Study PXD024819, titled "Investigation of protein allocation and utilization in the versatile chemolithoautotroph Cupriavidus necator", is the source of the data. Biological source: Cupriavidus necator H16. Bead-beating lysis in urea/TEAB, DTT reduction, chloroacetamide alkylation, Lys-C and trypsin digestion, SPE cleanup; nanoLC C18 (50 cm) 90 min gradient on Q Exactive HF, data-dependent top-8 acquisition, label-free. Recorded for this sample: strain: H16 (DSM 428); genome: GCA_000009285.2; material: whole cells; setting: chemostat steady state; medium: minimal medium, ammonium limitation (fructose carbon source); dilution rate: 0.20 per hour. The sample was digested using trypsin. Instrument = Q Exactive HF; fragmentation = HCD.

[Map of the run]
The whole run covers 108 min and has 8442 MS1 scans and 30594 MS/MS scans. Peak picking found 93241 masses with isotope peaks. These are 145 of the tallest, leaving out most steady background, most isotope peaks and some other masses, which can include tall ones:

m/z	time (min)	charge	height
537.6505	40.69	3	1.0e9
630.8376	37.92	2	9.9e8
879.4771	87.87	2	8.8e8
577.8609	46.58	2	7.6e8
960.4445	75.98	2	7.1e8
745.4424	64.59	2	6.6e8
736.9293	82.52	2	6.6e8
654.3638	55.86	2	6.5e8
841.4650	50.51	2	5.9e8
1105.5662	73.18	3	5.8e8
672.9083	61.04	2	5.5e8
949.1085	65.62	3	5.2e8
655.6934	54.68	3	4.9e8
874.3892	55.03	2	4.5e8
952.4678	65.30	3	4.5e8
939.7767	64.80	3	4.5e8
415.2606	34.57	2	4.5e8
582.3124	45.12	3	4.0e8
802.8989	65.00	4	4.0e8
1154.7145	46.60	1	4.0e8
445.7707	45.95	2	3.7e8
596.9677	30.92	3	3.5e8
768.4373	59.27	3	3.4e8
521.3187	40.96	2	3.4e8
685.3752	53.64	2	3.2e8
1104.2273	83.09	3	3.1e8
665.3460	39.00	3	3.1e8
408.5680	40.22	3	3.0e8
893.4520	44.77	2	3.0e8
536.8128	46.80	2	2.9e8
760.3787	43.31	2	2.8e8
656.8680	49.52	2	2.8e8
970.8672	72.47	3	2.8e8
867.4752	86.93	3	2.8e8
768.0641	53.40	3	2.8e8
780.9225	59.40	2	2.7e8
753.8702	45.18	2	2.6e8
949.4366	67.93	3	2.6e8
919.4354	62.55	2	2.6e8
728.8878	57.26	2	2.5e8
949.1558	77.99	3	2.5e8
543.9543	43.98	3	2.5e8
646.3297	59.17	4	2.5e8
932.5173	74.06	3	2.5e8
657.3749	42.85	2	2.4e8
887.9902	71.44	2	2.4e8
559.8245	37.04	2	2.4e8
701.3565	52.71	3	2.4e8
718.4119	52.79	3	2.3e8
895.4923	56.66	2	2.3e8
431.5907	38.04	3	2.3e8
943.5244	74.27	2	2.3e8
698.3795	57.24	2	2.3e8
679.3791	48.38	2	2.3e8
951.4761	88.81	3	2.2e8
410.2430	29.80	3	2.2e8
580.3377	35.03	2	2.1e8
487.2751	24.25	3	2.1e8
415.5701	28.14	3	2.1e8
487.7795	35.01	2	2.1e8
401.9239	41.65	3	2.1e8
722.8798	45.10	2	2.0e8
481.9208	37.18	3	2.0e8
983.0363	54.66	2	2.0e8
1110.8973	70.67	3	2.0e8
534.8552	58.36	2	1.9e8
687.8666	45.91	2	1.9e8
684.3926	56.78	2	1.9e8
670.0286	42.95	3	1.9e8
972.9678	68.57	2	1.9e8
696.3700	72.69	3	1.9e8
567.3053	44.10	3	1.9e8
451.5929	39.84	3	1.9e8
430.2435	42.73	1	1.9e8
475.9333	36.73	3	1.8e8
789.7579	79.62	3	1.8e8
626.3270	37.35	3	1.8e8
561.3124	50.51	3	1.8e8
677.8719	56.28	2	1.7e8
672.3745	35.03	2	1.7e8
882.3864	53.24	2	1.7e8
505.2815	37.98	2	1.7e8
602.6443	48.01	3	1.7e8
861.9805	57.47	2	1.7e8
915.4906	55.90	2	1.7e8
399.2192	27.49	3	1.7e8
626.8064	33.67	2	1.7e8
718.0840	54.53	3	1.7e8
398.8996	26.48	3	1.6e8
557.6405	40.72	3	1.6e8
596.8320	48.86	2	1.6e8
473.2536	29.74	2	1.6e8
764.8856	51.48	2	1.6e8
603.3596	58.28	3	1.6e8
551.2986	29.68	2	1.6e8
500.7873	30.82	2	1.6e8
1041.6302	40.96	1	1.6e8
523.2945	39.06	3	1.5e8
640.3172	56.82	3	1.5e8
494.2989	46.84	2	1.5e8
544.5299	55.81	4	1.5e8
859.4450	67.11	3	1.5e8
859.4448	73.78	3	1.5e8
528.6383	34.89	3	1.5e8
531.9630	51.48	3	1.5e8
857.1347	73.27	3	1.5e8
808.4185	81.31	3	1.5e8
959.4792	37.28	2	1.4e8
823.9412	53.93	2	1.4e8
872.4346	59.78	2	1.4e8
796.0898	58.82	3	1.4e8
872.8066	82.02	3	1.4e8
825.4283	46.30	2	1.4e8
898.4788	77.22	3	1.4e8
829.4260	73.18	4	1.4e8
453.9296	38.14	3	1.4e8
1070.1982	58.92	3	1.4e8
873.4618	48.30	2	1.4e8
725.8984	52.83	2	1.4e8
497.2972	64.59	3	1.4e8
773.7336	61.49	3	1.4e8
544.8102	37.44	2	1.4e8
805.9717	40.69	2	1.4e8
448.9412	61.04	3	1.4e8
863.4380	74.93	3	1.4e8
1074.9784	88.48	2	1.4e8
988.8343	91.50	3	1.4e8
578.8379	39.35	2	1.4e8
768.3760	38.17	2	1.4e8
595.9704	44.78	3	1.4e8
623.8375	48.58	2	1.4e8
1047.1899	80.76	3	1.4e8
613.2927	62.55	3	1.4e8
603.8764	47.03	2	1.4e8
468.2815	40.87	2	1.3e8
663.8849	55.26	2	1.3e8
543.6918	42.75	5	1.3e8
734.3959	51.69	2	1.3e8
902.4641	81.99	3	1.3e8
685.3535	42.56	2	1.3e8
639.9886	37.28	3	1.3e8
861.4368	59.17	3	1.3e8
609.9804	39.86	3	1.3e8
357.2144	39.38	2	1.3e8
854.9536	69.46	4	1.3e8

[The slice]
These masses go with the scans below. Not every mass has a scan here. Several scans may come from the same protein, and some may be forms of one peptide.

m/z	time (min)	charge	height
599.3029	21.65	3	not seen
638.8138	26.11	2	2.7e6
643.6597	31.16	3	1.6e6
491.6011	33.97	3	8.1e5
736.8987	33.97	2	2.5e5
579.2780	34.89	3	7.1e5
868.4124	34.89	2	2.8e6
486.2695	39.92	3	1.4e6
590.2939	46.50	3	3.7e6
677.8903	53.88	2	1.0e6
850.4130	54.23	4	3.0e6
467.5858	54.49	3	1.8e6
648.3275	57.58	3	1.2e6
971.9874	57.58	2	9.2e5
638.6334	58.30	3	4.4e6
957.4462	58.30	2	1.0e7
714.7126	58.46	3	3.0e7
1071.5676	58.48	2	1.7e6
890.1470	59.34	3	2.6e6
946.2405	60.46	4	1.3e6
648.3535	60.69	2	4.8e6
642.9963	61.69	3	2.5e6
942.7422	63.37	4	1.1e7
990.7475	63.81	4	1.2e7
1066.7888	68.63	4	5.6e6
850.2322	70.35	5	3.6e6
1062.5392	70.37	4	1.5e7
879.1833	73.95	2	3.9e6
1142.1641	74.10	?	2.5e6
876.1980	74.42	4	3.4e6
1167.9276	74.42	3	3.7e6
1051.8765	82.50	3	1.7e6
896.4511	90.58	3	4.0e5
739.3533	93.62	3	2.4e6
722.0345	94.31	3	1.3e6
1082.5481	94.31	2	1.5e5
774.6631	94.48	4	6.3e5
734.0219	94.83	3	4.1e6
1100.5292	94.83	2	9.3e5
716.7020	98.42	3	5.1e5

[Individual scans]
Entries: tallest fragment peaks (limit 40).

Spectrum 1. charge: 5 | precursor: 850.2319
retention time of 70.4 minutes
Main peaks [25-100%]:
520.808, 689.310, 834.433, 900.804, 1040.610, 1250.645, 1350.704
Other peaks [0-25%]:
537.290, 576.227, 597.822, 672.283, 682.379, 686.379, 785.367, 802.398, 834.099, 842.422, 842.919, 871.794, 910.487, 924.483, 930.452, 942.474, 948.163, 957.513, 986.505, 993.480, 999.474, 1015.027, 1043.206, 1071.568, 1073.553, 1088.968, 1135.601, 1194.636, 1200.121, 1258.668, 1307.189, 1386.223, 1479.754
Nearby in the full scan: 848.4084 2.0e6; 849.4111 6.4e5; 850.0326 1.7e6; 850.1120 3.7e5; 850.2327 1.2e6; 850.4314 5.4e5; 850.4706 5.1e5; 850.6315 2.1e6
Putative peptide: MMANQLLQSTGLDAASLTEQLDAIKDDIGKYEVYGTTLK isolated at M+2
Match probability: 0.99
Protein: Conjugal transfer protein TrbJ (trbJ, Q7WWX9)
What each peak is:
- y6, 682.379
- y8, 910.487
- y9, 1073.553
- y11, 1258.668
- y12++, 686.379
- y17++, 957.513
- y18++, 1015.027
- y19++, 1071.568
- y20++, 1135.601
- y21++, 1200.121
- y22++, 1250.645
- y22+++, 834.099
- y23++, 1307.189
- y23+++, 871.794
- y24++, 1350.704
- y24+++, 900.804
- y25++, 1386.223
- y25+++, 924.483
- y26+++, 948.163
- y27+++, 986.505
- y29+++, 1043.206
- b5, 576.227
- b6, 689.310
- b7, 802.398
- b8, 930.452
- b6-NH3, 672.283
- b7-NH3, 785.367
- b9-H2O, 999.474
- y22+++ isotope, 834.433

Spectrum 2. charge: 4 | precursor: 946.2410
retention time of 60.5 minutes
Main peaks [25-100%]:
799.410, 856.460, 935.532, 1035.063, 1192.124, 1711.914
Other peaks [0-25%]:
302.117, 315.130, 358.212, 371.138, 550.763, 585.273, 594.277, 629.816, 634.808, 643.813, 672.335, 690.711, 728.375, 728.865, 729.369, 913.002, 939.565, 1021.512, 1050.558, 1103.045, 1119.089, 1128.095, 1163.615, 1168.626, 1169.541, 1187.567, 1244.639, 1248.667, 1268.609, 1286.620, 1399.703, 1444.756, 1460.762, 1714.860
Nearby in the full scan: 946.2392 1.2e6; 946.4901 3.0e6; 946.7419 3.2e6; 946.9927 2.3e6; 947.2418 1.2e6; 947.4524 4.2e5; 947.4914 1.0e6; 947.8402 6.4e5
Putative peptide: YISHLNAPGM[+15.9949]SVIGAGEPFLPGISIGHN[+0.9840]GTIAFGLTR
Match probability: 0.80
Close rivals: YISHLNAP[+15.9949]GMSVIGAGEPFLPGISIGHN[+0.9840]GTIAFGLTR (0.05)
Protein: Penicillin G acylase (H16_B2499, Q0JY93)
What each peak is for the first candidate:
- y9, 935.532
- y10, 1050.558
- y12, 1244.639
- y14, 1444.756
- y17, 1711.914
- y17++, 856.460
- y18++, 913.002
- y20++, 1035.063
- y22++, 1128.095
- y23++, 1163.615
- y24++, 1192.124
- y25++, 1248.667
- b6, 728.375
- b7, 799.410
- b10++, 550.763
- b11++, 594.277
- b12, 1286.620
- b12++, 643.813
- b13, 1399.703
- b14++, 728.865
- y22-H2O++, 1119.089
- b11-H2O, 1169.541
- b11-H2O++, 585.273
- b12-H2O, 1268.609
- b12-H2O++, 634.808
- internal PGM[+15.9949], 302.117
- internal GAGE, 315.130
- internal PFL, 358.212
- b14++ isotope, 729.369

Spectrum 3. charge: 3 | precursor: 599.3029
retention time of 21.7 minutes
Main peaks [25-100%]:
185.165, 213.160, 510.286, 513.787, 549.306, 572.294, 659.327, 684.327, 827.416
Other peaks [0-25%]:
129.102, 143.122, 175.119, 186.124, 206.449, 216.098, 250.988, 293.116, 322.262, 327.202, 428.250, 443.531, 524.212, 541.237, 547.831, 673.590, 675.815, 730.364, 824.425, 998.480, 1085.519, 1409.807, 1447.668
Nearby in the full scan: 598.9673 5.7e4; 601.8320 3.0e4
Putative peptide: VINTPGQSGNPASPHYR isolated at M+1
Match probability: 0.99
Protein: Penicillin G acylase (H16_B2499, Q0JY93)
What each peak is:
- y1, 175.119
- y4, 572.294
- y5, 659.327
- y6, 730.364
- y7, 827.416
- y9, 998.480
- y10, 1085.519
- y13++, 684.327
- b2, 213.160
- b3, 327.202
- b4, 428.250
- y13-NH3++, 675.815
- a2, 185.165
- internal NT, 216.098
- internal PGQSGN, 541.237

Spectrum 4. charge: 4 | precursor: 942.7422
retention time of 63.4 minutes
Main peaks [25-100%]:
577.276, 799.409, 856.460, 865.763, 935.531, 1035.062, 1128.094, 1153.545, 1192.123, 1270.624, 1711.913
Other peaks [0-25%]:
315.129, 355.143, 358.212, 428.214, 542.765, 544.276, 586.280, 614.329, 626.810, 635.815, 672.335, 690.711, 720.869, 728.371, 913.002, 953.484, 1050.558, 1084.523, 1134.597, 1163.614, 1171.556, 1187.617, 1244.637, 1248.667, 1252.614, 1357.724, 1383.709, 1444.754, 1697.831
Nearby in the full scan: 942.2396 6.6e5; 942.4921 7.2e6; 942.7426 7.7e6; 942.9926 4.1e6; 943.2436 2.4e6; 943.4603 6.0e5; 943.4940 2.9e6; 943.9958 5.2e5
Putative peptide: YISHLNAPGMSVIGAGEPFLPGISIGHN[+0.9840]GTIAFGLTR isolated at M+2
Match probability: 0.90
Protein: Penicillin G acylase (H16_B2499, Q0JY93)
What each peak is:
- y9, 935.531
- y10, 1050.558
- y11, 1187.617
- y12, 1244.637
- y13, 1357.724
- y14, 1444.754
- y17, 1711.913
- y17++, 856.460
- y18++, 913.002
- y20++, 1035.062
- y22++, 1128.094
- y23++, 1163.614
- y24++, 1192.123
- y25++, 1248.667
- b5, 614.329
- b6, 728.371
- b7, 799.409
- b9, 953.484
- b10, 1084.523
- b10++, 542.765
- b11, 1171.556
- b11++, 586.280
- b12, 1270.624
- b12++, 635.815
- b13, 1383.709
- b14++, 720.869
- b17, 1697.831
- b11-H2O, 1153.545
- b11-H2O++, 577.276
- b12-H2O, 1252.614
- b12-H2O++, 626.810
- internal GAGE, 315.129
- internal PFL, 358.212

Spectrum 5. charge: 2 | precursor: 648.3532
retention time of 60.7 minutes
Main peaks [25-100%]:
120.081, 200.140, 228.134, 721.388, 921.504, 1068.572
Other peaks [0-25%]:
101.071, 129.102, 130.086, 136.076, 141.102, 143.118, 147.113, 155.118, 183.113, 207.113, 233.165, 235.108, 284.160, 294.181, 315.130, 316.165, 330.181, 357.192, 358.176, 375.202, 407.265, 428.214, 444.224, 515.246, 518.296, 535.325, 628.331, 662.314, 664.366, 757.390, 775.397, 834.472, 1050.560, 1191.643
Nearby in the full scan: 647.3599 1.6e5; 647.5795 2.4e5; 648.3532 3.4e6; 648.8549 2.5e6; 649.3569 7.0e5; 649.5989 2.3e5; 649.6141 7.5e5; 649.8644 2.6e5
Putative peptide: NLFSLGEQIFK
Match probability: 0.99
Protein: Conjugal transfer protein TrbJ (trbJ, Q7WWX9)
What each peak is:
- y1, 147.113
- y2, 294.181
- y3, 407.265
- y4, 535.325
- y5, 664.366
- y6, 721.388
- y7, 834.472
- y8, 921.504
- y9, 1068.572
- b2, 228.134
- b3, 375.202
- y1-H2O, 129.102
- y1-NH3, 130.086
- y4-NH3, 518.296
- y9-H2O, 1050.560
- b3-H2O, 357.192
- b3-NH3, 358.176
- b4-H2O, 444.224
- a2, 200.140
- internal FS-CO, 207.113
- internal FS, 235.108
- internal GEQ, 315.130
- internal LGEQ, 428.214
- Imm-Q, 101.071
- Imm-F, 120.081

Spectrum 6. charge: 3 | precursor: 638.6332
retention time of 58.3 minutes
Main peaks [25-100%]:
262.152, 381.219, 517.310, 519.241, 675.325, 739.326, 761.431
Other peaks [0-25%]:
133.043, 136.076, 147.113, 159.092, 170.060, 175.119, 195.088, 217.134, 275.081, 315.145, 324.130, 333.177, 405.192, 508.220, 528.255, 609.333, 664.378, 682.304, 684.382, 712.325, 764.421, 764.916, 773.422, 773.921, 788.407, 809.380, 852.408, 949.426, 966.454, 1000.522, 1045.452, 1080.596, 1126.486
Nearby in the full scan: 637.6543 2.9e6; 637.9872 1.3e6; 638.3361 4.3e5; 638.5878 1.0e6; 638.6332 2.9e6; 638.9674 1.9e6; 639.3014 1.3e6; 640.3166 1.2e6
Putative peptide: WQVNFLC[+57.0215]NLGYGEADK
Match probability: 0.99
Protein: Putative NADH dehydrogenase/NAD(P)H nitroreductase H16_A1142 (nfnB1, Q0KCI8)
What each peak is:
- y1, 147.113
- y3, 333.177
- y5, 519.241
- y6, 682.304
- y7, 739.326
- y8, 852.408
- y9, 966.454
- y10, 1126.486
- b2, 315.145
- b4, 528.255
- b5, 675.325
- b6, 788.407
- y9-NH3, 949.426
- b8-NH3, 1045.452
- internal C[+57.0215]N, 275.081
- Imm-C(cam), 133.043
- Imm-Y, 136.076
- Imm-W, 159.092

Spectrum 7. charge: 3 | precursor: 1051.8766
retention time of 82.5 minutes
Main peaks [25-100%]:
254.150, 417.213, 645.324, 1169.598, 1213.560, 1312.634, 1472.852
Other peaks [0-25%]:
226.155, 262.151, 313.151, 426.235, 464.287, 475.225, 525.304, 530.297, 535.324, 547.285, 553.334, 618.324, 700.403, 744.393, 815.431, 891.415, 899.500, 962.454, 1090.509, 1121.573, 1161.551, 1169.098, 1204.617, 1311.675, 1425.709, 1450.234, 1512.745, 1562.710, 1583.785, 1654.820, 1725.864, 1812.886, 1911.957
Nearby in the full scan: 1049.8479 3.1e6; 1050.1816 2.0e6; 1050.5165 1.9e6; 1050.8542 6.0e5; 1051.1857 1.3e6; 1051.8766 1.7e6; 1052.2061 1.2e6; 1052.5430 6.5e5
Putative peptide: no confident match

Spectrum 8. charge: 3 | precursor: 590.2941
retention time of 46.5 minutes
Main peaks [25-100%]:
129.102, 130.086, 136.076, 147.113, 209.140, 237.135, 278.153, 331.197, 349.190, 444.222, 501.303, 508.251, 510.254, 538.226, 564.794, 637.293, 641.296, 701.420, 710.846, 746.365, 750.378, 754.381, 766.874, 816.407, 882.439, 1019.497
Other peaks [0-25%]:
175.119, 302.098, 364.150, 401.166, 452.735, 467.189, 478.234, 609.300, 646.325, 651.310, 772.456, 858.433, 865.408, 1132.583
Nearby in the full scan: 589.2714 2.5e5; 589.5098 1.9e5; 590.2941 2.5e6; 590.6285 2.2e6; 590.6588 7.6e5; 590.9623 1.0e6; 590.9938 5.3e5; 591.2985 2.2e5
Putative peptide: HVDDAVLHQIYEAMK
Match probability: 0.99
Protein: Putative NADH dehydrogenase/NAD(P)H nitroreductase H16_A1142 (nfnB1, Q0KCI8)
What each peak is:
- y1, 147.113
- y2, 278.153
- y3, 349.190
- y4, 478.234
- y5, 641.296
- y6, 754.381
- y7, 882.439
- y8, 1019.497
- y8++, 510.254
- y9, 1132.583
- y13++, 766.874
- y14++, 816.407
- b2, 237.135
- b4, 467.189
- b5, 538.226
- b6, 637.293
- b7, 750.378
- b8++, 444.222
- b9++, 508.251
- b10++, 564.794
- b11++, 646.325
- b12++, 710.846
- b13++, 746.365
- y1-H2O, 129.102
- y1-NH3, 130.086
- y7-NH3, 865.408
- a2, 209.140
- a6, 609.300
- internal DDA, 302.098
- internal YEA, 364.150
- internal VDDA, 401.166
- Imm-Y, 136.076
Looks chimeric with: VGIDVSTTGPAASIGIPSK (3+), giving y3 331.197, y5 501.303, y7 701.420, y8 772.456

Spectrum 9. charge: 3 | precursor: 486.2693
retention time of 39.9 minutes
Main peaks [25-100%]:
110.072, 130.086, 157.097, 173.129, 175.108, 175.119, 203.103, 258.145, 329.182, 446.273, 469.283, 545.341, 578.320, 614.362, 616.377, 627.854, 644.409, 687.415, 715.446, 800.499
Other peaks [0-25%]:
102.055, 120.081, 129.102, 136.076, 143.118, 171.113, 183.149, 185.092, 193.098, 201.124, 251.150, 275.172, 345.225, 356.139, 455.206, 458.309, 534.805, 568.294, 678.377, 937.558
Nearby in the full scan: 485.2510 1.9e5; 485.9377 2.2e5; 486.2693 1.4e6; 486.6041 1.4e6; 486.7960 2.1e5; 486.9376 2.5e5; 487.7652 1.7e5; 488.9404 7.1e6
Putative peptide: TTVSMHLAGTLGLR
Match probability: 0.99
Protein: Chromosome partition protein ParA (parA3, Q0K5B5)
What each peak is:
- y1, 175.119
- y3, 345.225
- y4, 458.309
- y6, 616.377
- y7, 687.415
- y8, 800.499
- y9, 937.558
- y9++, 469.283
- y10++, 534.805
- y11++, 578.320
- y12++, 627.854
- y13++, 678.377
- b2, 203.103
- b2-H2O, 185.092
- a2, 175.108
- internal LG-CO, 143.118
- internal LG, 171.113
- internal TV-CO, 173.129
- internal TV, 201.124
- internal HL, 251.150
- internal GTLG, 329.182
- internal SMH, 356.139
- internal VSMH, 455.206
- Imm-H, 110.072

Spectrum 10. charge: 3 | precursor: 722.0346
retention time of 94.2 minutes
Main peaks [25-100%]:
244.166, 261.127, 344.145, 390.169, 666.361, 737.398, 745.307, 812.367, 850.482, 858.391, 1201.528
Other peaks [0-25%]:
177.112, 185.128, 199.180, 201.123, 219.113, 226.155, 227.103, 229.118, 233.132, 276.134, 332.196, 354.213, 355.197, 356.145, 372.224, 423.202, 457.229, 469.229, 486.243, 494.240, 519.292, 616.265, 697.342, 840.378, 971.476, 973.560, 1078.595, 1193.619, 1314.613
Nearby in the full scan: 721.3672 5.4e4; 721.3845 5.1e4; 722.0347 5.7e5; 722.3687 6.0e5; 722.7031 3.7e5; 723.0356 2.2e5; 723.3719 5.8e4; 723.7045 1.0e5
Putative peptide: M[+15.9949]LEPEELLDDIIAFFQPK
Match probability: 0.98
Protein: Coenzyme A biosynthesis bifunctional protein CoaBC (dfp, Q0K798)
What each peak is:
- y2, 244.166
- y3, 372.224
- y4, 519.292
- y5, 666.361
- y6, 737.398
- y7, 850.482
- y9, 1078.595
- y10, 1193.619
- b2, 261.127
- b3, 390.169
- b5, 616.265
- b6, 745.307
- b7, 858.391
- b8, 971.476
- b10, 1201.528
- b11, 1314.613
- y2-H2O, 226.155
- y3-H2O, 354.213
- y3-NH3, 355.197
- b7-H2O, 840.378
- a2, 233.132
- internal IA, 185.128
- internal LD-CO, 201.123
- internal AF, 219.113
- internal EP, 227.103
- internal LD, 229.118
- internal FQ, 276.134
- internal IAF, 332.196
- internal LDD, 344.145
- internal EPE, 356.145
- internal FFQ, 423.202
- internal LLDD, 457.229
- internal LEPE, 469.229
- internal AFFQ, 494.240
- internal PEELLD, 697.342

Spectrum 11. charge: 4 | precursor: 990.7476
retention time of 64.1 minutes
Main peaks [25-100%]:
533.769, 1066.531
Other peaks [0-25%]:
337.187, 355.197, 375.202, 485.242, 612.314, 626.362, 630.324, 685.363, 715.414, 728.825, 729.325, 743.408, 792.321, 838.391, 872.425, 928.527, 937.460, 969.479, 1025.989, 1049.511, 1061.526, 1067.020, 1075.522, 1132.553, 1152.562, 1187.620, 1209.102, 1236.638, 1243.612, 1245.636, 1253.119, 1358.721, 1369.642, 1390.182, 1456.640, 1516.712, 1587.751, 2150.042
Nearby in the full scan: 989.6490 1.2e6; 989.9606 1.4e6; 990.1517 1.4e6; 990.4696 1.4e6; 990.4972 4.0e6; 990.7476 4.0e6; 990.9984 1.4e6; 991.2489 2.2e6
Putative peptide: no confident match
A peptide near this m/z would explain some peaks: EATSIHWHGIILPFEM[+15.9949]DGVPGISFAGIPPGQTFTYR (4+), giving y7 872.425, y8 969.479, y9 1066.531, b10 1132.553, y11 1236.638, b11 1245.636, b12 1358.721, b19 2150.042

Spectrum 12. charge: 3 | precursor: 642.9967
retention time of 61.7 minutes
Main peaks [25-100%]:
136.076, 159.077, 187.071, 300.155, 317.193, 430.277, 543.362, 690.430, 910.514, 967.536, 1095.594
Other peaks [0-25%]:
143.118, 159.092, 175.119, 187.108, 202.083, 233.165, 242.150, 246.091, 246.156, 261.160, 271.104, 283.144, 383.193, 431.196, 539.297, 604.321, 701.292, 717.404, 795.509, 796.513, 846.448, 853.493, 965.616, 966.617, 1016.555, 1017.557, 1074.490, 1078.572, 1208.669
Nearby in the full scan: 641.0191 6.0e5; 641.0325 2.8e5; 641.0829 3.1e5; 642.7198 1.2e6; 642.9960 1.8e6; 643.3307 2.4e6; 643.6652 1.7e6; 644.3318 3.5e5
Putative peptide: DALMNSSLQGGYFILAAR
Match probability: 0.99
Protein: Putative NADH dehydrogenase/NAD(P)H nitroreductase H16_A1142 (nfnB1, Q0KCI8)
What each peak is:
- y1, 175.119
- y2, 246.156
- y3, 317.193
- y4, 430.277
- y5, 543.362
- y6, 690.430
- y7, 853.493
- y8, 910.514
- y9, 967.536
- y10, 1095.594
- y11, 1208.669
- b2, 187.071
- b3, 300.155
- b4, 431.196
- b11, 1074.490
- y10-NH3, 1078.572
- b7-H2O, 701.292
- a2, 159.077
- internal NS, 202.083
- internal FI-CO, 233.165
- internal LQ, 242.150
- internal MN, 246.091
- internal FI, 261.160
- Imm-Y, 136.076

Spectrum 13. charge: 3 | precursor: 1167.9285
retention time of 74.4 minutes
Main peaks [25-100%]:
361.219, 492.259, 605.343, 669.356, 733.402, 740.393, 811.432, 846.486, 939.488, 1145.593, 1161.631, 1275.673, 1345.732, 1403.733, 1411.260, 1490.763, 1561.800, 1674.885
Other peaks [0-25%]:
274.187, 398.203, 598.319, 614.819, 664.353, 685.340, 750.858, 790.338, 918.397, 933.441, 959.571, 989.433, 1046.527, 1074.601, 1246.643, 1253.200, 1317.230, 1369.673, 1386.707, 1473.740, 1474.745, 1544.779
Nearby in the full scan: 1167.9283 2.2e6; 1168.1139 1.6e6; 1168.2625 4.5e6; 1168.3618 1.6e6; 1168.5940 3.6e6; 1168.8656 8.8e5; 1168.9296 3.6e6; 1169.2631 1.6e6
Putative peptide: LSPTAQAAAQSTNQMLDVLASQNSDLLQLMSVR
Match probability: 0.99
Protein: Conjugal transfer protein TrbJ (trbJ, Q7WWX9)
What each peak is:
- y2, 274.187
- y3, 361.219
- y4, 492.259
- y5, 605.343
- y6, 733.402
- y7, 846.486
- y8, 959.571
- y9, 1074.601
- y10, 1161.631
- y11, 1275.673
- y12, 1403.733
- y13, 1490.763
- y14, 1561.800
- y15, 1674.885
- b6, 598.319
- b7, 669.356
- b8, 740.393
- b9, 811.432
- b10, 939.488
- b14, 1369.673
- y12-NH3, 1386.707
- y13-NH3, 1473.740
- y14-NH3, 1544.779
- internal PTAQ, 398.203
- y13-NH3 isotope, 1474.745

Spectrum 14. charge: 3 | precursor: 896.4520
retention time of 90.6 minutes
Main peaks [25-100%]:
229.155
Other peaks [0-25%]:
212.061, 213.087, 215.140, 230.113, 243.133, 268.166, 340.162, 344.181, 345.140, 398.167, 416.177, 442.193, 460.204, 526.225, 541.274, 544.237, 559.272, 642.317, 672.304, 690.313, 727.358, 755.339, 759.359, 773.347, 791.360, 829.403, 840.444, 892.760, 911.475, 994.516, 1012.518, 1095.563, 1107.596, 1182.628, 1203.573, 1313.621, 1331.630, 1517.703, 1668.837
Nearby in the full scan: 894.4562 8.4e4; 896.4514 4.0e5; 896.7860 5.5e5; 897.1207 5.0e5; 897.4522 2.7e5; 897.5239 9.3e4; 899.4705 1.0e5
Putative peptide: SSGVEVMTPPAFGAWLATLGAASAADPL
Match probability: 0.90
Protein: PIN domain-containing protein (E6A55_05585, A0AAE5ZC01)
What each peak is:
- y2, 229.155
- y3, 344.181
- b5, 460.204
- b6, 559.272
- b7, 690.313
- b8, 791.360
- b12, 1203.573
- b14, 1331.630
- b15, 1517.703
- b5-H2O, 442.193
- b7-H2O, 672.304
- b8-H2O, 773.347
- b14-H2O, 1313.621
- internal DP, 213.087
- internal TL, 215.140
- internal AAS, 230.113
- internal SAAD, 345.140
- internal PPAFGA, 541.274

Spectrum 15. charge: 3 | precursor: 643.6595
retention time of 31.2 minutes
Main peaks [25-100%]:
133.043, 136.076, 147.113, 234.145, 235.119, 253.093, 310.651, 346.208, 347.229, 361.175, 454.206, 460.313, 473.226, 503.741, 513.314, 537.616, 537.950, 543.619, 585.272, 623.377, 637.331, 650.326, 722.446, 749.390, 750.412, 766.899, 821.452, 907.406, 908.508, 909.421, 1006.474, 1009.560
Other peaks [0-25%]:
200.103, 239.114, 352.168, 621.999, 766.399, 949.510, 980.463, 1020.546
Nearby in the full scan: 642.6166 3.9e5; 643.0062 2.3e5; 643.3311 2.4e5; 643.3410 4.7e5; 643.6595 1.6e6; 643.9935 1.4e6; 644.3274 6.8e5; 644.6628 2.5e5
Putative peptide: INHVGEVC[+57.0215]AQALYQAQK
Match probability: 0.99
Protein: 3-demethoxyubiquinol 3-hydroxylase (coq7, Q0K6L4)
What each peak is:
- y1, 147.113
- y3, 346.208
- y5, 637.331
- y6, 750.412
- y7, 821.452
- y8, 949.510
- y9, 1020.546
- b6, 650.326
- b7, 749.390
- b8, 909.421
- b9, 980.463
- Imm-C(cam), 133.043
- Imm-Y, 136.076

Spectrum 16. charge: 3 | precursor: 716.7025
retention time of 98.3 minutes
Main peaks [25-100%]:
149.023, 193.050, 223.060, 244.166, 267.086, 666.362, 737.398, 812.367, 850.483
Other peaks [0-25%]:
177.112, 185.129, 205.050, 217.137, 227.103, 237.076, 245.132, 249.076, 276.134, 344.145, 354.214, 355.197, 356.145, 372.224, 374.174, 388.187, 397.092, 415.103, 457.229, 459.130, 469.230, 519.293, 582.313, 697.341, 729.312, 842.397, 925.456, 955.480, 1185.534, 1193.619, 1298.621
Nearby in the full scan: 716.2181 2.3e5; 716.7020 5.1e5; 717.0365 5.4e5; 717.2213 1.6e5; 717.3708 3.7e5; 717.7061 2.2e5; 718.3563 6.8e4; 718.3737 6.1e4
Against scan 10, the neutral mass is about 16.00 Da lighter. Shared peaks include scan 10's y2, y3, y4, y5, y6, y7 and y10. Shifted by that mass: scan 10's b2 to 245.132, b3 to 374.174, b6 to 729.312, b7 to 842.397, b8 to 955.480.
Putative peptide: MLEPEELLDDIIAFFQPK
Match probability: 0.85
Close rivals: MLEPEELVEDIIAFFQPK (0.15)
Protein: Coenzyme A biosynthesis bifunctional protein CoaBC (dfp, Q0K798)
What each peak is for the first candidate:
- y2, 244.166
- y3, 372.224
- y4, 519.293
- y5, 666.362
- y6, 737.398
- y7, 850.483
- y10, 1193.619
- b2, 245.132
- b3, 374.174
- b6, 729.312
- b7, 842.397
- b8, 955.480
- b10, 1185.534
- b11, 1298.621
- y3-H2O, 354.214
- y3-NH3, 355.197
- a2, 217.137
- internal IA, 185.129
- internal EP, 227.103
- internal FQ, 276.134
- internal LDD, 344.145
- internal EPE, 356.145
- internal LLDD, 457.229
- internal LEPE, 469.230
- internal PEELL, 582.313
- internal PEELLD, 697.341

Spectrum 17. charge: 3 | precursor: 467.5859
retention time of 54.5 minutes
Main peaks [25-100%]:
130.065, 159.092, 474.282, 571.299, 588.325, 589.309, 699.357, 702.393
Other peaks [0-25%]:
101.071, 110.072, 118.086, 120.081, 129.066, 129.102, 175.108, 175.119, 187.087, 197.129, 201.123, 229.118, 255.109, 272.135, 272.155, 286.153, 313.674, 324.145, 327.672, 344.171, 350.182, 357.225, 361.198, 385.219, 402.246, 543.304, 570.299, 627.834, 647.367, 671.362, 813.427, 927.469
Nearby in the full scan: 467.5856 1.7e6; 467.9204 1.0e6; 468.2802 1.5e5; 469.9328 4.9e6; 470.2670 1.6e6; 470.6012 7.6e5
Putative peptide: DRLWQIDLWR
Match probability: 0.99
Protein: Penicillin G acylase (H16_B2499, Q0JY93)
What each peak is:
- y1, 175.119
- y2, 361.198
- y3, 474.282
- y4, 589.309
- y5, 702.393
- b2, 272.135
- b3, 385.219
- b4, 571.299
- b4++, 286.153
- b5, 699.357
- b5++, 350.182
- b7, 927.469
- y2-NH3, 344.171
- y6-NH3, 813.427
- b2-NH3, 255.109
- a3, 357.225
- a4, 543.304
- a5, 671.362
- internal ID-CO, 201.123
- internal ID, 229.118
- Imm-Q, 101.071
- Imm-W, 159.092

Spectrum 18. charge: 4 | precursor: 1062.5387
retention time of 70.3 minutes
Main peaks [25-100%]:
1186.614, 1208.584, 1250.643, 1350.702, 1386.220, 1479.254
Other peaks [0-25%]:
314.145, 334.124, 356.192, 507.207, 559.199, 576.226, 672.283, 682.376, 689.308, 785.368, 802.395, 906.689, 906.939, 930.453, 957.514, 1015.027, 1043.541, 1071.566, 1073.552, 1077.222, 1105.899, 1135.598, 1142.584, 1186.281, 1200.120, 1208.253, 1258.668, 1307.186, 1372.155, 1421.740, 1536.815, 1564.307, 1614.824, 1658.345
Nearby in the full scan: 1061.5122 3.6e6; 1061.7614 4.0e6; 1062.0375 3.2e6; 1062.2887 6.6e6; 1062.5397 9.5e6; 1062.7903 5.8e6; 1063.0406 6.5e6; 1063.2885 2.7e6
Putative peptide: MMANQLLQSTGLDAASLTEQLDAIKDDIGKYEVYGTTLK isolated at M+2
Match probability: 0.99
Protein: Conjugal transfer protein TrbJ (trbJ, Q7WWX9)
What each peak is:
- y6, 682.376
- y9, 1073.552
- y11, 1258.668
- y17++, 957.514
- y18++, 1015.027
- y19++, 1071.566
- y20++, 1135.598
- y21++, 1200.120
- y22++, 1250.643
- y23++, 1307.186
- y24++, 1350.702
- y25++, 1386.220
- y26++, 1421.740
- y27++, 1479.254
- y29++, 1564.307
- y30++, 1614.824
- y31++, 1658.345
- y31+++, 1105.899
- y33+++, 1186.281
- b3, 334.124
- b5, 576.226
- b6, 689.308
- b7, 802.395
- b8, 930.453
- b5-NH3, 559.199
- b6-NH3, 672.283
- b7-NH3, 785.368
- internal ANQ, 314.145
- internal NQL, 356.192
- y33+++ isotope, 1186.614

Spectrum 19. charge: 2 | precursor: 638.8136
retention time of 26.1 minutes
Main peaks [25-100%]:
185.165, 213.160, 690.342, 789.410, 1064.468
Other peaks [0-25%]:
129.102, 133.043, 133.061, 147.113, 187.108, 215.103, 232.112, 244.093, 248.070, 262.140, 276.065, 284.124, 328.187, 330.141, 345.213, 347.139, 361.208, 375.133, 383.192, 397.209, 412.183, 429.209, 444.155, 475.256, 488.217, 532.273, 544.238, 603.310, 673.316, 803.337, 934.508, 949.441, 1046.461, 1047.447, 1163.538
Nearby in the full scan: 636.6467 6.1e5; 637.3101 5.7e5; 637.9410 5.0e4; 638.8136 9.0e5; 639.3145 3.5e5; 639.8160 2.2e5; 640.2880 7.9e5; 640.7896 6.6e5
Putative peptide: LVDC[+57.0215]VSAGNVDK
Match probability: 0.99
Protein: Putative NADH dehydrogenase/NAD(P)H nitroreductase H16_A1142 (nfnB1, Q0KCI8)
What each peak is:
- y1, 147.113
- y2, 262.140
- y3, 361.208
- y4, 475.256
- y5, 532.273
- y6, 603.310
- y7, 690.342
- y8, 789.410
- y9, 949.441
- y10, 1064.468
- y11, 1163.538
- b2, 213.160
- b3, 328.187
- b4, 488.217
- y1-H2O, 129.102
- y7-NH3, 673.316
- y10-H2O, 1046.461
- y10-NH3, 1047.447
- a2, 185.165
- internal VS, 187.108
- internal VD, 215.103
- internal DC[+57.0215]-CO, 248.070
- internal DC[+57.0215], 276.065
- internal SAGN, 330.141
- internal C[+57.0215]VS, 347.139
- internal VDC[+57.0215], 375.133
- Imm-C(cam), 133.043

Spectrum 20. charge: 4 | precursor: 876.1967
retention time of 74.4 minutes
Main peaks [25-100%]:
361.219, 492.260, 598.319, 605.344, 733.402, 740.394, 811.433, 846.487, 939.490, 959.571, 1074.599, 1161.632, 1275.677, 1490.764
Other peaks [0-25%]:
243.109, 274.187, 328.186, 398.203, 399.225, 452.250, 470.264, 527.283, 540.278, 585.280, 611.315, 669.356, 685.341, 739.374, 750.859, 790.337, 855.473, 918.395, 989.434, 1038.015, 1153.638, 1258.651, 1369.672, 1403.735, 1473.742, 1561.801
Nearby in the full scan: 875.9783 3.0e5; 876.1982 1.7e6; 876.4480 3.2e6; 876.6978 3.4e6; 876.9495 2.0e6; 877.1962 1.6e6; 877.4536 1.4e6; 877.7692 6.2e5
Same neutral mass as scan 13, in a different charge state and at about the same time. Shared peaks include scan 13's y7, y8, y9, y10, y11, y12, y13 and y14.
Putative peptide: LSPTAQAAAQSTNQMLDVLASQNSDLLQLMSVR
Match probability: 0.99
Protein: Conjugal transfer protein TrbJ (trbJ, Q7WWX9)
What each peak is:
- y2, 274.187
- y3, 361.219
- y4, 492.260
- y5, 605.344
- y6, 733.402
- y7, 846.487
- y8, 959.571
- y9, 1074.599
- y10, 1161.632
- y11, 1275.677
- y12, 1403.735
- y13, 1490.764
- y14, 1561.801
- b4, 399.225
- b5, 470.264
- b6, 598.319
- b7, 669.356
- b8, 740.394
- b9, 811.433
- b10, 939.490
- b14, 1369.672
- y11-NH3, 1258.651
- y13-NH3, 1473.742
- b5-H2O, 452.250
- internal NQ, 243.109
- internal LDV, 328.186
- internal PTAQ, 398.203
- internal PTAQAA, 540.278

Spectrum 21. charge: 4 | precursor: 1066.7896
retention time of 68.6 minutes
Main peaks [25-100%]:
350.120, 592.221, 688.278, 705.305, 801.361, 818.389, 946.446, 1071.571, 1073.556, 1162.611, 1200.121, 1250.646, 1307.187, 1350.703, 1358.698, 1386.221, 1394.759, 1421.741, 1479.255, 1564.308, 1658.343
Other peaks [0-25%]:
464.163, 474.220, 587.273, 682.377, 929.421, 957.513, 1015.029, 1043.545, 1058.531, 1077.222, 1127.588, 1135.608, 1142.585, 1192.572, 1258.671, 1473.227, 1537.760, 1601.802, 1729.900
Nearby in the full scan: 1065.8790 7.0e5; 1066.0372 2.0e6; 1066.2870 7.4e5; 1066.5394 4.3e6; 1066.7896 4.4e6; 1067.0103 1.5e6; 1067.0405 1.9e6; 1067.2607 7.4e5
Putative peptide: M[+15.9949]MANQLLQSTGLDAASLTEQLDAIKDDIGKYEVYGTTLK isolated at M+3
Match probability: 0.65
Close rivals: MM[+15.9949]ANQLLQSTGLDAASLTEQLDAIKDDIGKYEVYGTTLK isolated at M+3 (0.35)
Protein: Conjugal transfer protein TrbJ (trbJ, Q7WWX9)
What each peak is for the first candidate:
- y6, 682.377
- y9, 1073.556
- y11, 1258.671
- y14, 1601.802
- y15, 1729.900
- y17++, 957.513
- y18++, 1015.029
- y19++, 1071.571
- y20++, 1135.608
- y21++, 1200.121
- y22++, 1250.646
- y23++, 1307.187
- y24++, 1350.703
- y25++, 1386.221
- y26++, 1421.741
- y27++, 1479.255
- y29++, 1564.308
- y31++, 1658.343
- b3, 350.120
- b4, 464.163
- b5, 592.221
- b6, 705.305
- b7, 818.389
- b8, 946.446
- b6-NH3, 688.278
- b7-NH3, 801.361
- b8-NH3, 929.421

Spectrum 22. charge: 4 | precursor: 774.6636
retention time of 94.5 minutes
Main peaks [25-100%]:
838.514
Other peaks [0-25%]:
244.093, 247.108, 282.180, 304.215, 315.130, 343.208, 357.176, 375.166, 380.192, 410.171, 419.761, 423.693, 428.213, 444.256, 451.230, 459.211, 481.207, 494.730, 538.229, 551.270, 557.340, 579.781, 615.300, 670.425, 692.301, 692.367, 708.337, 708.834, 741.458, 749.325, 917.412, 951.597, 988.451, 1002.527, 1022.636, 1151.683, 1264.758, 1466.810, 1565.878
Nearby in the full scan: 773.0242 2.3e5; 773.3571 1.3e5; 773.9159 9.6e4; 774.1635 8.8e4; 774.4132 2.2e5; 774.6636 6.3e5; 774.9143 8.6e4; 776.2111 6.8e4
Putative peptide: not identified

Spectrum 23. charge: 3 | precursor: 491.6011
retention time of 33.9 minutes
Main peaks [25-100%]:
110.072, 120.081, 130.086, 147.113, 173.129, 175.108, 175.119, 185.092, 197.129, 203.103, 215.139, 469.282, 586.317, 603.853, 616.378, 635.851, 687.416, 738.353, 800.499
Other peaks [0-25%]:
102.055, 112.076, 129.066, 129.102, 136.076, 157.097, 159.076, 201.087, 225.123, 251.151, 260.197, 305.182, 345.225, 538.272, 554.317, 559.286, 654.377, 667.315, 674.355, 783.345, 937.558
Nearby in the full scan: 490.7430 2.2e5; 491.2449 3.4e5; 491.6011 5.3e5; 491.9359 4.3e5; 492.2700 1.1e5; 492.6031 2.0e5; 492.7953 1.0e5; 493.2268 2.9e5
Compared with scan 9, the neutral mass is about 16.00 Da heavier. The peaks in common include scan 9's b2, y1, y3, y6, y7, y8, y9 and y9++. Moved by the same mass, divided by the ion's charge: scan 9's y11++ to 586.317, y12++ to 635.851.
Putative peptide: TTVSM[+15.9949]HLAGTLGLR
Match probability: 0.99
Protein: Chromosome partition protein ParA (parA3, Q0K5B5)
What each peak is:
- y1, 175.119
- y3, 345.225
- y6, 616.378
- y7, 687.416
- y8, 800.499
- y9, 937.558
- y9++, 469.282
- y11++, 586.317
- y12++, 635.851
- b2, 203.103
- y11-CH4SO++, 554.317
- y12-CH4SO++, 603.853
- b2-H2O, 185.092
- a2, 175.108
- internal AG, 129.066
- internal GT, 159.076
- internal TL-H2O, 197.129
- internal TL, 215.139
- internal HL, 251.151
- Imm-H, 110.072

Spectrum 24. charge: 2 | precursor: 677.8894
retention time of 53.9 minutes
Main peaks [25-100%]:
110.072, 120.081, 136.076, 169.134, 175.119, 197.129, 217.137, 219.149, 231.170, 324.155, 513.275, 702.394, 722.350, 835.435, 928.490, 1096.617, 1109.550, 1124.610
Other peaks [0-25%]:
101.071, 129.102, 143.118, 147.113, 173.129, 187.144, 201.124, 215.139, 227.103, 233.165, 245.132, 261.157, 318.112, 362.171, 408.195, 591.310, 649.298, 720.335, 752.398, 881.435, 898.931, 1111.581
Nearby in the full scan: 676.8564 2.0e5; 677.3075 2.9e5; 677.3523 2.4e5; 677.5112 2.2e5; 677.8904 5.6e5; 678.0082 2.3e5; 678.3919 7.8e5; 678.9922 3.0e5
Putative peptide: FGVRIEPEPVVL
Match probability: 0.90
Protein: UDP-N-acetylenolpyruvoylglucosamine reductase (murB, Q0K785)
What each peak is:
- y2, 231.170
- b6, 702.394
- b8, 928.490
- b9++, 513.275
- b10, 1124.610
- a10, 1096.617
- internal PEP, 324.155
- Imm-F, 120.081
Looks chimeric with: FVDLELESFTR (2+), giving y1 175.119, b3 362.171, y6 752.398, y7 881.435, y9 1109.550

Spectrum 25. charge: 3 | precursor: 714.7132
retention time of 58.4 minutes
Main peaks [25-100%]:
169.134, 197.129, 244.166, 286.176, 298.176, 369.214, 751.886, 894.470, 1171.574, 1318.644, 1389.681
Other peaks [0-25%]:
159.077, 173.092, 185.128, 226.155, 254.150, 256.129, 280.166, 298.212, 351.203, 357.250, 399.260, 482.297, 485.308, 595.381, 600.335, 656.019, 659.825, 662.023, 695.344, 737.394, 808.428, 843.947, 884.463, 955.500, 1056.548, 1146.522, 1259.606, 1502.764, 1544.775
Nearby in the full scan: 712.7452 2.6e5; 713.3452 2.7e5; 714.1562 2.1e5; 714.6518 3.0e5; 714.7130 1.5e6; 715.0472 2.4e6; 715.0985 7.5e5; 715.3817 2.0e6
Putative peptide: SAPVTAIIAFDTAFHDQLPK
Match probability: 0.99
Protein: Putative NADH dehydrogenase/NAD(P)H nitroreductase H16_A1142 (nfnB1, Q0KCI8)
What each peak is:
- y2, 244.166
- y3, 357.250
- y4, 485.308
- y5, 600.335
- y6, 737.394
- y7, 884.463
- y8, 955.500
- y9, 1056.548
- y10, 1171.574
- y11, 1318.644
- y11++, 659.825
- y12, 1389.681
- y12++, 695.344
- y13, 1502.764
- y13++, 751.886
- y14++, 808.428
- y15++, 843.947
- y16++, 894.470
- y18+++, 662.023
- b2, 159.077
- b3, 256.129
- y2-H2O, 226.155
- internal PV-CO, 169.134
- internal TA, 173.092
- internal AI, 185.128
- internal PV, 197.129
- internal PVT-H2O, 280.166
- internal TAI, 286.176
- internal PVT, 298.176
- internal AII, 298.212
- internal APVT, 369.214
- internal TAII, 399.260
- internal PVTAI, 482.297
- internal PVTAII, 595.381

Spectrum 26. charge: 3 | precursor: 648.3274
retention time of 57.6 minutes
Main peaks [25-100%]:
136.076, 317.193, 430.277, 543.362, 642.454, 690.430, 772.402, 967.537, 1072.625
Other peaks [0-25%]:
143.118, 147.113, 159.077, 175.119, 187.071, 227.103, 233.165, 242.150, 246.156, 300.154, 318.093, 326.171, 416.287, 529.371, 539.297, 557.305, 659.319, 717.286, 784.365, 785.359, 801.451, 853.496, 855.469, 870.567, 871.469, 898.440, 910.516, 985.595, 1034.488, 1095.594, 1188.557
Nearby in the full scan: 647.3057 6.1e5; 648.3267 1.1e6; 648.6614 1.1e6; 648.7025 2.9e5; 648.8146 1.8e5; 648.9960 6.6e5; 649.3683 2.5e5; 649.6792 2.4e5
Against scan 12, the neutral mass is about 15.99 Da heavier. The peaks in common include that scan's y3, y4, y5, y6, y7, y8, y9 and y10.
Putative peptide: DALM[+15.9949]NSSLQGGYFILAAR
Match probability: 0.99
Protein: Putative NADH dehydrogenase/NAD(P)H nitroreductase H16_A1142 (nfnB1, Q0KCI8)
What each peak is:
- y1, 175.119
- y2, 246.156
- y3, 317.193
- y4, 430.277
- y5, 543.362
- y6, 690.430
- y7, 853.496
- y8, 910.516
- y9, 967.537
- y10, 1095.594
- b2, 187.071
- b3, 300.154
- b7-H2O, 717.286
- a2, 159.077
- internal LQ, 242.150
- Imm-Y, 136.076

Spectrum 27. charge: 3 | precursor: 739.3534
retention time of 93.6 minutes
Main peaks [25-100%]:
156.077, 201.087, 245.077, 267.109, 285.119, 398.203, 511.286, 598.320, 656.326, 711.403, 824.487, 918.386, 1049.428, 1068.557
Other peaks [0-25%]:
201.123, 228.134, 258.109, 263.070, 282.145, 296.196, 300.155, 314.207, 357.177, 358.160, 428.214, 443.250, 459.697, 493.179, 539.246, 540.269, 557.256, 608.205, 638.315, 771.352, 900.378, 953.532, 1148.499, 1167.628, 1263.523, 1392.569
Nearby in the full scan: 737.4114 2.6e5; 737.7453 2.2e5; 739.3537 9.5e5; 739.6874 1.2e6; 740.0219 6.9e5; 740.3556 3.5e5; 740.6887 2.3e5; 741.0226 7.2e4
Putative peptide: EAVQEVDM[+15.9949]MVDEILSLIEH
Match probability: 0.99
Protein: Chromosome partition protein ParA (parA3, Q0K5B5)
What each peak is:
- y1, 156.077
- y2, 285.119
- y3, 398.203
- y4, 511.286
- y5, 598.320
- y6, 711.403
- y7, 824.487
- y8, 953.532
- y9, 1068.557
- y10, 1167.628
- b2, 201.087
- b3, 300.155
- b4, 428.214
- b5, 557.256
- b6, 656.326
- b7, 771.352
- b8, 918.386
- b9, 1049.428
- b10, 1148.499
- b11, 1263.523
- b12, 1392.569
- y2-H2O, 267.109
- b3-H2O, 282.145
- b5-H2O, 539.246
- b6-H2O, 638.315
- b8-H2O, 900.378
- internal LS, 201.123
- internal VQ, 228.134
- internal DE, 245.077
- internal QE, 258.109
- internal DM[+15.9949], 263.070
- internal ILS-H2O, 296.196
- internal ILS, 314.207
- internal VQE, 357.177
- internal DEI, 358.160
- internal EILS, 443.250
- internal VDM[+15.9949]M, 493.179

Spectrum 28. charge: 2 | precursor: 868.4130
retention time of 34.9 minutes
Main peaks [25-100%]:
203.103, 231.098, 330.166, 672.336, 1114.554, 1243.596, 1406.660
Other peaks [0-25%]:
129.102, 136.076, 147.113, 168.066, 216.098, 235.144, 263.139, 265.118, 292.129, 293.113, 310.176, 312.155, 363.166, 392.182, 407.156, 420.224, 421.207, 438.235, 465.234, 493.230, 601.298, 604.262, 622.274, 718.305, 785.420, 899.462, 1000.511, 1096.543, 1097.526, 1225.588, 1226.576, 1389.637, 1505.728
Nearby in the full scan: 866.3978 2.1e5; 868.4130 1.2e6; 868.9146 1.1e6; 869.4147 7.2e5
Putative peptide: TEVYENTNIAYQYK
Match probability: 0.99
Protein: Conjugal transfer protein TrbJ (trbJ, Q7WWX9)
What each peak is:
- y1, 147.113
- y2, 310.176
- y3, 438.235
- y4, 601.298
- y5, 672.336
- y6, 785.420
- y7, 899.462
- y8, 1000.511
- y9, 1114.554
- y10, 1243.596
- y11, 1406.660
- y12, 1505.728
- b2, 231.098
- b3, 330.166
- b4, 493.230
- b5, 622.274
- y1-H2O, 129.102
- y3-H2O, 420.224
- y3-NH3, 421.207
- y9-H2O, 1096.543
- y9-NH3, 1097.526
- y10-H2O, 1225.588
- y10-NH3, 1226.576
- y11-NH3, 1389.637
- b3-H2O, 312.155
- b5-H2O, 604.262
- b6-H2O, 718.305
- a2, 203.103
- a4, 465.234
- internal NT, 216.098
- internal VY-CO, 235.144
- internal VY, 263.139
- internal YE-CO, 265.118
- internal YQ, 292.129
- internal YE, 293.113
- internal AYQ, 363.166
- internal EVY, 392.182
- internal YEN, 407.156
- Imm-Y, 136.076

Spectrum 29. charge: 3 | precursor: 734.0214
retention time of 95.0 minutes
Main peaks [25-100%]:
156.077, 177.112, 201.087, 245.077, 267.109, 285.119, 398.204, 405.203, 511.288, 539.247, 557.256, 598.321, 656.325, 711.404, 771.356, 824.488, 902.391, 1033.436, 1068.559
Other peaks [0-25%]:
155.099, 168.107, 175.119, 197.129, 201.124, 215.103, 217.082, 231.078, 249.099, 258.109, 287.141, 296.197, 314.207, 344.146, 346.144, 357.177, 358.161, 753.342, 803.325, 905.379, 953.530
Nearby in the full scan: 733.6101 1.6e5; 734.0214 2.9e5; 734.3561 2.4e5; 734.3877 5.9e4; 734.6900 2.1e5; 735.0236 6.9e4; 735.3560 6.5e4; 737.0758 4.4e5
Compared with scan 27, this peptide measures about 16.00 Da lighter. Recurring here: scan 27's y2, y3, y4, y5, y6, y7, y8 and y9. Moved by the same mass: scan 27's b8 to 902.391, b9 to 1033.436.
Putative peptide: EAVQEVDMMVDEILSLIEH
Match probability: 0.99
Protein: Chromosome partition protein ParA (parA3, Q0K5B5)
What each peak is:
- y1, 156.077
- y2, 285.119
- y3, 398.204
- y4, 511.288
- y5, 598.321
- y6, 711.404
- y7, 824.488
- y8, 953.530
- y9, 1068.559
- b2, 201.087
- b5, 557.256
- b6, 656.325
- b7, 771.356
- b8, 902.391
- b9, 1033.436
- y2-H2O, 267.109
- b5-H2O, 539.247
- b7-H2O, 753.342
- internal LS, 201.124
- internal VD, 215.103
- internal DE-CO, 217.082
- internal DE, 245.077
- internal QE, 258.109
- internal ILS-H2O, 296.197
- internal ILS, 314.207
- internal EVD, 344.146
- internal VDM, 346.144
- internal VQE, 357.177
- internal DEI, 358.161

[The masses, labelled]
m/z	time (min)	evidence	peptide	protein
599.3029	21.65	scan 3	VINTPGQSGNPASPHYR isolated at M+1	Penicillin G acylase (Q0JY93)
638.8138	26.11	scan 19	LVDC[+57.0215]VSAGNVDK	nfnB1
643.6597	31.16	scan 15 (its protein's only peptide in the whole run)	INHVGEVC[+57.0215]AQALYQAQK	coq7 (rests on one peptide)
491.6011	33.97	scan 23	TTVSM[+15.9949]HLAGTLGLR	parA3
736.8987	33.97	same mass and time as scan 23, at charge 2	TTVSM[+15.9949]HLAGTLGLR	parA3
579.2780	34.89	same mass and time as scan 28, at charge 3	TEVYENTNIAYQYK	trbJ
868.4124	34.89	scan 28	TEVYENTNIAYQYK	trbJ
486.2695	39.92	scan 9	TTVSMHLAGTLGLR	parA3
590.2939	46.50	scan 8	HVDDAVLHQIYEAMK	nfnB1
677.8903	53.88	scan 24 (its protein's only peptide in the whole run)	FGVRIEPEPVVL	murB (rests on one peptide)
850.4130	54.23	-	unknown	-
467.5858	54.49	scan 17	DRLWQIDLWR	Penicillin G acylase (Q0JY93)
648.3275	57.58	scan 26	DALM[+15.9949]NSSLQGGYFILAAR	nfnB1
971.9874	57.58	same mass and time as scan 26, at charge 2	DALM[+15.9949]NSSLQGGYFILAAR	nfnB1
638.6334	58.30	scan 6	WQVNFLC[+57.0215]NLGYGEADK	nfnB1
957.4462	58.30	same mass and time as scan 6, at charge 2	WQVNFLC[+57.0215]NLGYGEADK	nfnB1
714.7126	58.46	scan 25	SAPVTAIIAFDTAFHDQLPK	nfnB1
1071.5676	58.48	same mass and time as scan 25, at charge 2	SAPVTAIIAFDTAFHDQLPK	nfnB1
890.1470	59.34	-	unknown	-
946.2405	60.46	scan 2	YISHLNAPGM[+15.9949]SVIGAGEPFLPGISIGHN[+0.9840]GTIAFGLTR (site uncertain)	Penicillin G acylase (Q0JY93)
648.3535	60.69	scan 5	NLFSLGEQIFK	trbJ
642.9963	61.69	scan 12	DALMNSSLQGGYFILAAR	nfnB1
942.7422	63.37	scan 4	YISHLNAPGMSVIGAGEPFLPGISIGHN[+0.9840]GTIAFGLTR isolated at M+2	Penicillin G acylase (Q0JY93)
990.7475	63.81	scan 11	unknown	-
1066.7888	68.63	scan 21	M[+15.9949]MANQLLQSTGLDAASLTEQLDAIKDDIGKYEVYGTTLK isolated at M+3 (site uncertain)	trbJ
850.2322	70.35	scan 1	MMANQLLQSTGLDAASLTEQLDAIKDDIGKYEVYGTTLK isolated at M+2	trbJ
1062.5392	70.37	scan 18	MMANQLLQSTGLDAASLTEQLDAIKDDIGKYEVYGTTLK isolated at M+2	trbJ
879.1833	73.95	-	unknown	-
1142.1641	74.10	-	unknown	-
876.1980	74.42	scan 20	LSPTAQAAAQSTNQMLDVLASQNSDLLQLMSVR	trbJ
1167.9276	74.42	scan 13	LSPTAQAAAQSTNQMLDVLASQNSDLLQLMSVR	trbJ
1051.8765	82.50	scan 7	unknown	-
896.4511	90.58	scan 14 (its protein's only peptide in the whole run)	SSGVEVMTPPAFGAWLATLGAASAADPL	PIN domain-containing protein (A0AAE5ZC01) (rests on one peptide)
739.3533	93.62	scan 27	EAVQEVDM[+15.9949]MVDEILSLIEH	parA3
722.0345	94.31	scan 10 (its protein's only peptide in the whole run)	M[+15.9949]LEPEELLDDIIAFFQPK	dfp (rests on one peptide)
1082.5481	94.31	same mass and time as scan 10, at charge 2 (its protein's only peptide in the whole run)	M[+15.9949]LEPEELLDDIIAFFQPK	dfp (rests on one peptide)
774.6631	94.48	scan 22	unknown	-
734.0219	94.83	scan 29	EAVQEVDMMVDEILSLIEH	parA3
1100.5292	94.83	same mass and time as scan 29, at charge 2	EAVQEVDMMVDEILSLIEH	parA3
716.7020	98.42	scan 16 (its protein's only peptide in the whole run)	MLEPEELLDDIIAFFQPK	dfp (rests on one peptide)

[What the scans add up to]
- Scans 1, 5, 13, 18, 20, 21 and 28: 4 peptides of Conjugal transfer protein TrbJ (trbJ, Q7WWX9). These scans cover residues 45-97, 144-154 and 172-204 of its 252 residues.
- Scans 2, 3, 4 and 17: 3 peptides of Penicillin G acylase (H16_B2499, Q0JY93). These scans cover residues 73-82, 308-344 and 760-776 of its 810 residues.
- Scans 6, 8, 12, 19, 25 and 26: 5 peptides of Putative NADH dehydrogenase/NAD(P)H nitroreductase H16_A1142 (nfnB1, Q0KCI8). These scans cover residues 26-40, 65-76, 79-98, 119-136 and 163-178 of its 195 residues.
- Scans 9, 23, 27 and 29: 2 peptides of Chromosome partition protein ParA (parA3, Q0K5B5). These scans cover residues 18-31 and 201-219 of its 219 residues.